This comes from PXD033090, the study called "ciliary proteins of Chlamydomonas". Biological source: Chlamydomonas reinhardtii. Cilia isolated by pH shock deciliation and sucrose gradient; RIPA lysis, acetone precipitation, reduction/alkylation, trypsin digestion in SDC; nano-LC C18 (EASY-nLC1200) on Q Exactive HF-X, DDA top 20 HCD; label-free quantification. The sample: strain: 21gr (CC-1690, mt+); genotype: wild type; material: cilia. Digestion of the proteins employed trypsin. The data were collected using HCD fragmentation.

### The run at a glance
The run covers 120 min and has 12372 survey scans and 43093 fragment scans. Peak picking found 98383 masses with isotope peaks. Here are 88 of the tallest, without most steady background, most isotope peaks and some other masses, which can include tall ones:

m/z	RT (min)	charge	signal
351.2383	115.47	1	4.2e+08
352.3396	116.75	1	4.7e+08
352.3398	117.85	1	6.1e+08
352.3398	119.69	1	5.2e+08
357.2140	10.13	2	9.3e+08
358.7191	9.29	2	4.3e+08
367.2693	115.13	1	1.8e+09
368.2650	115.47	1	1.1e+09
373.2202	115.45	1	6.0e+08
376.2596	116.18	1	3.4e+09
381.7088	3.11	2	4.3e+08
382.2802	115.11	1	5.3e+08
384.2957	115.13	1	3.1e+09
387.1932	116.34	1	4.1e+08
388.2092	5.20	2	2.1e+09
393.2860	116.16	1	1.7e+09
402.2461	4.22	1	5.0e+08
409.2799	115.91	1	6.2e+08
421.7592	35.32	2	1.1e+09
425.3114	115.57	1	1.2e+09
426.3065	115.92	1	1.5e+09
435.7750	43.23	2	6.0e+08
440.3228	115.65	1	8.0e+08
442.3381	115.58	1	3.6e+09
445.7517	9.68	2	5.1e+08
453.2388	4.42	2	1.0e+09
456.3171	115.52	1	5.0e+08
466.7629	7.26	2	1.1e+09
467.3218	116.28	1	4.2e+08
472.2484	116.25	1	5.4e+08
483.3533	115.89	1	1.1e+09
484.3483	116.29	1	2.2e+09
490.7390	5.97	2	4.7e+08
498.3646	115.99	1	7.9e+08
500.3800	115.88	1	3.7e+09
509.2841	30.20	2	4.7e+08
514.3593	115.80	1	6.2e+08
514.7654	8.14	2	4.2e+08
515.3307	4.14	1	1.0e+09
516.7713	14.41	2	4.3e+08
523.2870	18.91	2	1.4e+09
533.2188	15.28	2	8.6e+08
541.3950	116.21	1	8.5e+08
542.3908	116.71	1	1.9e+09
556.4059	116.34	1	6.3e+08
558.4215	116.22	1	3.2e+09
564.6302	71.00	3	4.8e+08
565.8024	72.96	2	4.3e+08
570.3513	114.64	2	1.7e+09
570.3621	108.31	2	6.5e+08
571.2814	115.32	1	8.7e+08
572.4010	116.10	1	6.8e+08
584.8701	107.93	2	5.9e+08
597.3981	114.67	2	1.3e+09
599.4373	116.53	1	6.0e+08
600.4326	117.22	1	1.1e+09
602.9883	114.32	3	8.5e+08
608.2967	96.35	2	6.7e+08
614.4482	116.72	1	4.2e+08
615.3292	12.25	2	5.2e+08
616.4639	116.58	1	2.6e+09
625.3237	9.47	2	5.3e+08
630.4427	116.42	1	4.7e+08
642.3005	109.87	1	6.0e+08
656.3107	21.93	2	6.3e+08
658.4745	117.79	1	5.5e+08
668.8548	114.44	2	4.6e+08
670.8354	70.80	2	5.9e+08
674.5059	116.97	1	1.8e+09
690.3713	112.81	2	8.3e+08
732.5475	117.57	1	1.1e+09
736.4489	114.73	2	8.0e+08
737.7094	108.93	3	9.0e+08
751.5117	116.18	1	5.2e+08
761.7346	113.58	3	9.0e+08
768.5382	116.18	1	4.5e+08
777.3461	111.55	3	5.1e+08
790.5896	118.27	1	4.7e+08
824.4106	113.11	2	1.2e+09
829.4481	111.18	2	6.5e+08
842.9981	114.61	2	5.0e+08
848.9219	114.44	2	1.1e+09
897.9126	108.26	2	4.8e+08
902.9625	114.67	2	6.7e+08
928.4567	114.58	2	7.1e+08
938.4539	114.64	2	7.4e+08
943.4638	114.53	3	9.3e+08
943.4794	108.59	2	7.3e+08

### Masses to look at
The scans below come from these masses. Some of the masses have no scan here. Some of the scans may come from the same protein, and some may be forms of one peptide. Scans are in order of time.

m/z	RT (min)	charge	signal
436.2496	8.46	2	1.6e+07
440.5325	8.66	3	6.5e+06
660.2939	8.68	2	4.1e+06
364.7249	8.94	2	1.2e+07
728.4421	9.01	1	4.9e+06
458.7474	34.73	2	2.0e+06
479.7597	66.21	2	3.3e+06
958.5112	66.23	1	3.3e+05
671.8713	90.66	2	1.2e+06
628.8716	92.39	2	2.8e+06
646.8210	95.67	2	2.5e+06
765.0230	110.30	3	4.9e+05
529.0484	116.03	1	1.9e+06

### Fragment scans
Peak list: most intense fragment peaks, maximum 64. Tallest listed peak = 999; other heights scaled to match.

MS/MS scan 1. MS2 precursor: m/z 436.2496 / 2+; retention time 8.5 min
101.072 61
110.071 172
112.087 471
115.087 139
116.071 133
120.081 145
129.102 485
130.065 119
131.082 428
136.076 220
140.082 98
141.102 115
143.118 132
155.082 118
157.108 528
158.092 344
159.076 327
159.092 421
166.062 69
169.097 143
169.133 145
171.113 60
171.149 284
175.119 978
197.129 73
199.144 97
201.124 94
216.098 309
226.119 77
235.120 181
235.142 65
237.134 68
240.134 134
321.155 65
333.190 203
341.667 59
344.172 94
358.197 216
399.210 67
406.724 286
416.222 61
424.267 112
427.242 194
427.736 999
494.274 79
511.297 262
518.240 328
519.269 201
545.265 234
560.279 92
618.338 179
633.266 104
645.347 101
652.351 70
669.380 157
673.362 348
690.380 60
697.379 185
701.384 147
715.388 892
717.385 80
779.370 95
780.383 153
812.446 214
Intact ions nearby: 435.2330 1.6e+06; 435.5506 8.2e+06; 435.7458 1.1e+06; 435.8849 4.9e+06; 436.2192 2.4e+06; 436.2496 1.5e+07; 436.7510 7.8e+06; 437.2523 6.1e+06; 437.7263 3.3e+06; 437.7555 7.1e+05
Candidates, best first:
- RPVASWR (high)
What each peak is:
175.119 → y1
519.269 → y4
618.338 → y5
715.388 → y6
358.197 → y6 2+
424.267 → b4
511.297 → b5
697.379 → b6
157.108 → y1-H2O
158.092 → y1-NH3
344.172 → y2-NH3
237.134 → b2-NH3
494.274 → b5-NH3
669.380 → a6
427.242 → precursor-H2O 2+
427.736 → precursor-NH3 2+
112.087 → immonium R-NH3
159.092 → immonium W

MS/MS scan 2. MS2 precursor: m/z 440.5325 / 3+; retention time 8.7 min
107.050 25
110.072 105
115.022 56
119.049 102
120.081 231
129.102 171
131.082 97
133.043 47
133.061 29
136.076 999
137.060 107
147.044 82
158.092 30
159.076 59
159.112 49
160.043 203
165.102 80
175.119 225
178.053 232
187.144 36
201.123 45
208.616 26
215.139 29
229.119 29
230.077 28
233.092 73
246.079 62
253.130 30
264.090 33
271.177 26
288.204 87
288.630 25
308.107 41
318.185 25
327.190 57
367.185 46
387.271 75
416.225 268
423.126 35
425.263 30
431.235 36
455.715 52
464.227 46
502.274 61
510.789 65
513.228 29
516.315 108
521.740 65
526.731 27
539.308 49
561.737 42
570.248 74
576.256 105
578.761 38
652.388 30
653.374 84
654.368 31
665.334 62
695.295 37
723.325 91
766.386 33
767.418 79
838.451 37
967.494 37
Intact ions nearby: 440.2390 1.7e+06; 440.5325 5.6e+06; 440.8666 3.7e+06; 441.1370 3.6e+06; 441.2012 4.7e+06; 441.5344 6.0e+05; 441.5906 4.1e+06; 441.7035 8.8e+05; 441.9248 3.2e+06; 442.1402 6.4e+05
Candidates, best first:
- YNDC[+57.0215]NHEVLR (high)
What each peak is:
175.119 → y1
288.204 → y2
387.271 → y3
516.315 → y4
653.374 → y5
327.190 → y5 2+
767.418 → y6
464.227 → y7 2+
521.740 → y8 2+
578.761 → y9 2+
158.092 → y1-NH3
271.177 → y2-NH3
318.185 → y5-H2O 2+
455.715 → y7-NH3 2+
513.228 → y8-NH3 2+
570.248 → y9-NH3 2+
201.123 → internal EV-CO
229.119 → internal EV
230.077 → internal ND
110.072 → immonium H
133.043 → immonium C(cam)
136.076 → immonium Y
Further peaks fit a co-eluting peptide: LTYAAGQR [z=2] - b2 215.139, y4 431.235, y5 502.274, y6 665.334, y7 766.386

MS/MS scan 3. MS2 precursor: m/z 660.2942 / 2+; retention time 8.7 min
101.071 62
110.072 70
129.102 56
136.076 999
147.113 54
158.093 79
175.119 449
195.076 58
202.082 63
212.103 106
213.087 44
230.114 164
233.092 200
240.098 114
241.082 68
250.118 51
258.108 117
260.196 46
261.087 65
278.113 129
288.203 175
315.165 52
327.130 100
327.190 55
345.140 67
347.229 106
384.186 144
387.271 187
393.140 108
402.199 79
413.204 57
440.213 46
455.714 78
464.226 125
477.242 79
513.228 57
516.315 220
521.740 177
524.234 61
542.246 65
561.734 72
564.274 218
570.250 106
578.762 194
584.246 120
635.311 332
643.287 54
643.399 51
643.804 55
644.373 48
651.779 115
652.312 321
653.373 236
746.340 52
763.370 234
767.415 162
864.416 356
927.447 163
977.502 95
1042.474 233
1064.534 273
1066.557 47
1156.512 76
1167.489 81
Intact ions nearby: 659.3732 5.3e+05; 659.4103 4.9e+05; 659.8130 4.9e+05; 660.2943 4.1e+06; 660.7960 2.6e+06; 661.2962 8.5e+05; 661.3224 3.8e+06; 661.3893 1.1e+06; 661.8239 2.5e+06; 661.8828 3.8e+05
The same neutral mass as scan 2, in a different charge state and at about the same time. The peaks in common include that scan's y3, y4, y5, y5 2+, y6, y7 2+, y8 2+ and y9 2+.
Candidates, best first:
- YNDC[+57.0215]NHEVLR (high)
What each peak is:
175.119 → y1
288.203 → y2
387.271 → y3
516.315 → y4
653.373 → y5
327.190 → y5 2+
767.415 → y6
927.447 → y7
464.226 → y7 2+
1042.474 → y8
521.740 → y8 2+
1156.512 → y9
578.762 → y9 2+
278.113 → b2
393.140 → b3
158.093 → y1-NH3
455.714 → y7-NH3 2+
513.228 → y8-NH3 2+
570.250 → y9-NH3 2+
261.087 → b2-NH3
250.118 → a2
651.779 → precursor-NH3 2+
110.072 → immonium H
136.076 → immonium Y

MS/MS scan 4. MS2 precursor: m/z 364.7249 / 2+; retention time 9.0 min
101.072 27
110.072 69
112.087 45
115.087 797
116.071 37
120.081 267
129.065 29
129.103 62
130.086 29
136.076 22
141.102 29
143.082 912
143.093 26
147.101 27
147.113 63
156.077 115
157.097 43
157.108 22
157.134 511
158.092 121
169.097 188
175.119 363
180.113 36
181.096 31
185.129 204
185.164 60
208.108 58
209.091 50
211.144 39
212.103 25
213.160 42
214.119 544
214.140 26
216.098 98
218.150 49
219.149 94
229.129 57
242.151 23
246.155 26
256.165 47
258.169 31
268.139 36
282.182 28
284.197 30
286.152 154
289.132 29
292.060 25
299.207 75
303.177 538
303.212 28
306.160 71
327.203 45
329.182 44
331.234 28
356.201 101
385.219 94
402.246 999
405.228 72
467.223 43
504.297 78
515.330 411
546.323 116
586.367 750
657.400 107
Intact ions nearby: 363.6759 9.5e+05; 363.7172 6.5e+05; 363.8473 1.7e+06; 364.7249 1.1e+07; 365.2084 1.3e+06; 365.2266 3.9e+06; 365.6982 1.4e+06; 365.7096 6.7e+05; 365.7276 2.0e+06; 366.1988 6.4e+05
Candidates, best first:
- AAALVGAR (high)
What each peak is:
175.119 → y1
246.155 → y2
303.177 → y3
402.246 → y4
515.330 → y5
258.169 → y5 2+
586.367 → y6
657.400 → y7
143.082 → b2
214.119 → b3
327.203 → b4
157.108 → y1-H2O
158.092 → y1-NH3
229.129 → y2-NH3
286.152 → y3-NH3
385.219 → y4-NH3
115.087 → a2
299.207 → a4
101.072 → internal GA-CO
129.065 → internal GA
129.103 → internal VG-CO
157.097 → internal VG
157.134 → internal AL-CO
185.129 → internal AL
185.164 → internal LV-CO
213.160 → internal LV
256.165 → internal AAL
284.197 → internal ALV
112.087 → immonium R-NH3

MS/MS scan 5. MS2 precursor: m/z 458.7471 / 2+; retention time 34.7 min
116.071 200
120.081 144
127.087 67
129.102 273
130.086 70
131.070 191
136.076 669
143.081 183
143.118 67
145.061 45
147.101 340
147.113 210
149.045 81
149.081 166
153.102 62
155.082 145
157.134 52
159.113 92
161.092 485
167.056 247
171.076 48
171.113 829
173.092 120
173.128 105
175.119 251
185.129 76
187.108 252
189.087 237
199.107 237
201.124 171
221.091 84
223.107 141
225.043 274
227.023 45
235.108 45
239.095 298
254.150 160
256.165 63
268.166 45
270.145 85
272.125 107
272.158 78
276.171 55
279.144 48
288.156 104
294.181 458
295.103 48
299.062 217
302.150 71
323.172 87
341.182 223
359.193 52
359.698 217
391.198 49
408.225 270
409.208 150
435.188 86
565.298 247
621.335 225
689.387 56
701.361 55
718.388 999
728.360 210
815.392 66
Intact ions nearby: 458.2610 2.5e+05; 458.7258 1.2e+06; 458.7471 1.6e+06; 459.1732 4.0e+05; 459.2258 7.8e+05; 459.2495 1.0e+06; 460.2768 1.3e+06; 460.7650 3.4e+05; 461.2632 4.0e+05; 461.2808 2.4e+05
Candidates, best first:
- TPPGFLER (fairly high)
What each peak is:
175.119 → y1
621.335 → y5
718.388 → y6
359.698 → y6 2+
408.225 → y7 2+
199.107 → b2
701.361 → y6-NH3
171.113 → a2
268.166 → a3
302.150 → internal PGF
120.081 → immonium F
Further peaks fit a co-eluting peptide: TSYGVDFK [z=2] - y1 147.113, b2 189.087, y2 294.181, y3 409.208, y5 565.298, y6 728.360, y7 815.392

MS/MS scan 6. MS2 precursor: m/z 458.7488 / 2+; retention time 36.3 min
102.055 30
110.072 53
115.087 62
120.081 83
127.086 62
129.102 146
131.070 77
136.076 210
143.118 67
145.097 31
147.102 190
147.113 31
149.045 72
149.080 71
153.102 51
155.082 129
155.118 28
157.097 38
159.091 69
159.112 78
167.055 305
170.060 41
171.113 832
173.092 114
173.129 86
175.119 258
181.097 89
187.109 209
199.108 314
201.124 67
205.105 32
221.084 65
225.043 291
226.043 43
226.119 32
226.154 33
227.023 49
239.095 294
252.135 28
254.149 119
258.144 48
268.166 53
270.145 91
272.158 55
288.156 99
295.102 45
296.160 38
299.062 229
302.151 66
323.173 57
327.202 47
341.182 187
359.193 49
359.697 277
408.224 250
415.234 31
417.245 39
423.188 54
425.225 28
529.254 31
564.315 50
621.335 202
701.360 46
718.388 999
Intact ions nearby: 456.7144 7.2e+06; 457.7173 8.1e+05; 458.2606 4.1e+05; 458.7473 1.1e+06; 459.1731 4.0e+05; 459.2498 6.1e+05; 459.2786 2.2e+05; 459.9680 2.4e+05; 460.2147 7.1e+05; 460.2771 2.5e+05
Same precursor as scan 5, but 2 min later. Shared peaks include that scan's b2, y1, y5, y6, y6 2+ and y7 2+.
Candidates, best first:
- TPPGFLER (high)
What each peak is:
175.119 → y1
417.245 → y3
564.315 → y4
621.335 → y5
718.388 → y6
359.697 → y6 2+
408.224 → y7 2+
199.108 → b2
296.160 → b3
701.360 → y6-NH3
181.097 → b2-H2O
171.113 → a2
268.166 → a3
127.086 → internal PG-CO
155.082 → internal PG
252.135 → internal PPG
302.151 → internal PGF
415.234 → internal PGFL
102.055 → immonium E
120.081 → immonium F

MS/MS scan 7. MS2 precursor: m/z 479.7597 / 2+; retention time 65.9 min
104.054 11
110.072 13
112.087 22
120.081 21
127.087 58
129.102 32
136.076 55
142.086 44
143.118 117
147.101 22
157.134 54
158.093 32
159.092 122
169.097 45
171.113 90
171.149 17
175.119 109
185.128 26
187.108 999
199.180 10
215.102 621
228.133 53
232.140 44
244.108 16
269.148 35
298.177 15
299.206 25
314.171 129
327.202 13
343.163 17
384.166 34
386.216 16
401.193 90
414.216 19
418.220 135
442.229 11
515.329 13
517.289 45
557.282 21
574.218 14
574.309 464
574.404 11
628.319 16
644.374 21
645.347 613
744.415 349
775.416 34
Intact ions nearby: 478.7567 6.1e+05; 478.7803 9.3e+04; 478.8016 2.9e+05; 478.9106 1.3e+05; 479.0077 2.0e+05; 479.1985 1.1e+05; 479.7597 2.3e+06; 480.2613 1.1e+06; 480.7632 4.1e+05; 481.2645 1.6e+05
Candidates, best first:
- DVVAGVWGR (high)
What each peak is:
175.119 → y1
232.140 → y2
418.220 → y3
517.289 → y4
574.309 → y5
645.347 → y6
744.415 → y7
215.102 → b2
314.171 → b3
442.229 → b5
158.093 → y1-NH3
401.193 → y3-NH3
557.282 → y5-NH3
628.319 → y6-NH3
187.108 → a2
143.118 → internal VA-CO
171.113 → internal VA
228.133 → internal VAG
244.108 → internal WG
327.202 → internal VVAG
414.216 → internal AGVW
112.087 → immonium R-NH3
159.092 → immonium W

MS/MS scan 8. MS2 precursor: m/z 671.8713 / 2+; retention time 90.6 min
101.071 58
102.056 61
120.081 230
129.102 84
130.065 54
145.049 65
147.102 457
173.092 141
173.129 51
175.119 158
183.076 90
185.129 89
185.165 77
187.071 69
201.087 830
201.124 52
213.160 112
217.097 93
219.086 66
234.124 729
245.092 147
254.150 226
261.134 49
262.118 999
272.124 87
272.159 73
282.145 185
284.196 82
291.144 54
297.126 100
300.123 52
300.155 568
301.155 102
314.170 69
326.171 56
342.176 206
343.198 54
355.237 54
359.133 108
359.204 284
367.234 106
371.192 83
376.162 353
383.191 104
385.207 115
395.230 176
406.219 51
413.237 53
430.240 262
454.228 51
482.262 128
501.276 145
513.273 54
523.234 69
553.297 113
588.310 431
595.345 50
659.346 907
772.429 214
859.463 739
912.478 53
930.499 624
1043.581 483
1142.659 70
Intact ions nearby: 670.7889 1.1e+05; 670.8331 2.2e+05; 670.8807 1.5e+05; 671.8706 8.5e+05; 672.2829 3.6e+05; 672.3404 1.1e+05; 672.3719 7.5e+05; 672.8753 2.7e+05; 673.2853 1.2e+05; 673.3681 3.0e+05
Candidates, best first:
- EAVLASIASAAPSR (high)
What each peak is:
175.119 → y1
359.204 → y3
430.240 → y4
501.276 → y5
588.310 → y6
659.346 → y7
772.429 → y8
859.463 → y9
930.499 → y10
1043.581 → y11
1142.659 → y12
201.087 → b2
300.155 → b3
413.237 → b4
342.176 → y3-NH3
183.076 → b2-H2O
282.145 → b3-H2O
395.230 → b4-H2O
553.297 → b6-H2O
102.056 → a1
173.092 → a2
272.159 → a3
173.129 → internal SI-CO
185.129 → internal LA
185.165 → internal VL-CO
201.124 → internal SI
213.160 → internal VL
284.196 → internal AVL
343.198 → internal ASIA
355.237 → internal AVLA

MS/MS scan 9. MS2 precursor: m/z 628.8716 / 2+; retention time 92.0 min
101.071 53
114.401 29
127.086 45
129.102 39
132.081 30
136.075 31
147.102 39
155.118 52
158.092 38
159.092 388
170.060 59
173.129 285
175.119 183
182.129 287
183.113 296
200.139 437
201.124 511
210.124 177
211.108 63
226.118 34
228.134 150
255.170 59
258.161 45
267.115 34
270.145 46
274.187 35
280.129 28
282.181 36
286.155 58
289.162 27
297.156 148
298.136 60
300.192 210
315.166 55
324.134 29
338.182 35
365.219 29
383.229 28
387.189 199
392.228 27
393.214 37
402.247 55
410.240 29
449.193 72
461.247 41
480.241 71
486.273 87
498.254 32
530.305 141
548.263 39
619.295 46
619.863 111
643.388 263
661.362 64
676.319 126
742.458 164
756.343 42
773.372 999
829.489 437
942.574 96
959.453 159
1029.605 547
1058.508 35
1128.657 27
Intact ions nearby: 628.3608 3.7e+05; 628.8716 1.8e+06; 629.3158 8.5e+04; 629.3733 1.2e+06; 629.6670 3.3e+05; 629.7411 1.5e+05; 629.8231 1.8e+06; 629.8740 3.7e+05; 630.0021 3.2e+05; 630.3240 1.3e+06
Candidates, best first:
- QVSLSVIQQVR (high)
What each peak is:
175.119 → y1
274.187 → y2
402.247 → y3
530.305 → y4
643.388 → y5
742.458 → y6
829.489 → y7
942.574 → y8
1029.605 → y9
228.134 → b2
315.166 → b3
158.092 → y1-NH3
210.124 → b2-H2O
211.108 → b2-NH3
297.156 → b3-H2O
298.136 → b3-NH3
410.240 → b4-H2O
498.254 → b5-NH3
101.071 → a1
200.139 → a2
619.863 → precursor-H2O 2+
Further peaks fit a co-eluting peptide: SLVWPGAVC[+57.0215]GGR [z=2] - b2 201.124, y3 289.162, b3 300.192, y4 449.193, b4 486.273, y5 548.263, y6 619.295, y7 676.319, y8 773.372, y9 959.453

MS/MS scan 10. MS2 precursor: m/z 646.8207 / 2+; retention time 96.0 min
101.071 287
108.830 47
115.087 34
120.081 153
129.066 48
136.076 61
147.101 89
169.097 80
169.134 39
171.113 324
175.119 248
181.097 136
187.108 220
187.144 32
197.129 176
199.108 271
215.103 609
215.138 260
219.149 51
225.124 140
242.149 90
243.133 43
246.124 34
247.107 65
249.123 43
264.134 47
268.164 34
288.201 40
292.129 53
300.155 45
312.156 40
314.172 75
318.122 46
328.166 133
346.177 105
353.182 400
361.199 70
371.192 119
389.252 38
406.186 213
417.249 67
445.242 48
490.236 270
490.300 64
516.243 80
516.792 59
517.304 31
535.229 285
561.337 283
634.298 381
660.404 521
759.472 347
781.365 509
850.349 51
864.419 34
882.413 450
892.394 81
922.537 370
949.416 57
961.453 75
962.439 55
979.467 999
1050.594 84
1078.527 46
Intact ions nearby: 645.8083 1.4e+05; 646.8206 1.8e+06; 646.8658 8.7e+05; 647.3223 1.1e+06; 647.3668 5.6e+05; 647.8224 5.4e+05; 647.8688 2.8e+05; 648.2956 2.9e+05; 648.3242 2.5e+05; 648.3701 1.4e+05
Candidates, best first:
- VDVPTFVEAC[+57.0215]R (high)
What each peak is:
175.119 → y1
406.186 → y3
535.229 → y4
634.298 → y5
781.365 → y6
882.413 → y7
979.467 → y8
490.236 → y8 2+
1078.527 → y9
215.103 → b2
314.172 → b3
318.122 → y2-NH3
961.453 → y8-H2O
962.439 → y8-NH3
187.108 → a2
169.134 → internal VP-CO
171.113 → internal PT-CO
181.097 → internal PT-H2O
197.129 → internal VP
199.108 → internal PT
249.123 → internal TF
300.155 → internal VEA
312.156 → internal DVP
328.166 → internal PTF-H2O
346.177 → internal PTF
445.242 → internal VPTF
120.081 → immonium F

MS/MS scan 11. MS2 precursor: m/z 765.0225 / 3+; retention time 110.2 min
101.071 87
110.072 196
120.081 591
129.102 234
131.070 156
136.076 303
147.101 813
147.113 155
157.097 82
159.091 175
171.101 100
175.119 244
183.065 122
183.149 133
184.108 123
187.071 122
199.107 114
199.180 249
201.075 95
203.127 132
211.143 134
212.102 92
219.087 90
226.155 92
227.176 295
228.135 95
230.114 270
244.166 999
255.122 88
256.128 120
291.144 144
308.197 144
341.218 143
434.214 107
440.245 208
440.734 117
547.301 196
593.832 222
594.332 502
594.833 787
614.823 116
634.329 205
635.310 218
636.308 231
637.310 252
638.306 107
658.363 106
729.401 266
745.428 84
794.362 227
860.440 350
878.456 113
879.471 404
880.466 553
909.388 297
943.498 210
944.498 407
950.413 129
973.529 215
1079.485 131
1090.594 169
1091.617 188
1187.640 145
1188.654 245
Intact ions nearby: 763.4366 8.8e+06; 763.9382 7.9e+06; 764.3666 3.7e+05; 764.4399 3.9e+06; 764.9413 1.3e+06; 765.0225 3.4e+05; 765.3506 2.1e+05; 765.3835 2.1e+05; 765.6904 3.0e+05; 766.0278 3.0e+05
Candidates, best first:
- EGGYQPHAGAVFGLDC[+57.0215]SPFQR (fairly high)
What each peak is:
175.119 → y1
547.301 → y4
634.329 → y5
794.362 → y6
909.388 → y7
1079.485 → y9
187.071 → b2
950.413 → b10-H2O
101.071 → immonium Q
110.072 → immonium H
120.081 → immonium F
136.076 → immonium Y

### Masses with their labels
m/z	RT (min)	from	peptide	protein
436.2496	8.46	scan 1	RPVASWR	Uncharacterized protein (A0A2K3E5X9)
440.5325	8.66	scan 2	YNDC[+57.0215]NHEVLR	Uncharacterized protein (A0A2K3E5X9)
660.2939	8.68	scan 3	YNDC[+57.0215]NHEVLR	Uncharacterized protein (A0A2K3E5X9)
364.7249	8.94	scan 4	AAALVGAR	Uncharacterized protein (A0A2K3E5X9)
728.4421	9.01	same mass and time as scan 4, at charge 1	AAALVGAR	Uncharacterized protein (A0A2K3E5X9)
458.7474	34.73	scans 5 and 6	TPPGFLER	Uncharacterized protein (A0A2K3E5X9)
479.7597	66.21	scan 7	DVVAGVWGR	Uncharacterized protein (A0A2K3E5X9)
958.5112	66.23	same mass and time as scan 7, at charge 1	DVVAGVWGR	Uncharacterized protein (A0A2K3E5X9)
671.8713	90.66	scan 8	EAVLASIASAAPSR	Uncharacterized protein (A0A2K3DRI4)
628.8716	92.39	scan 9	QVSLSVIQQVR	Uncharacterized protein (A0A2K3E5X9)
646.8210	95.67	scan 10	VDVPTFVEAC[+57.0215]R	Uncharacterized protein (A0A2K3E5X9)
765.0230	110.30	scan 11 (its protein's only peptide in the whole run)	EGGYQPHAGAVFGLDC[+57.0215]SPFQR	DIC5 (rests on one peptide)
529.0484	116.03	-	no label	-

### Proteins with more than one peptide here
- Scans 1, 2, 3, 4, 5, 6, 7, 9 and 10: 7 peptides of Uncharacterized protein (CHLRE_01g017650v5, A0A2K3E5X9). These scans cover residues 9-23, 72-82, 151-160, 162-169 and 175-194 of its 274 residues.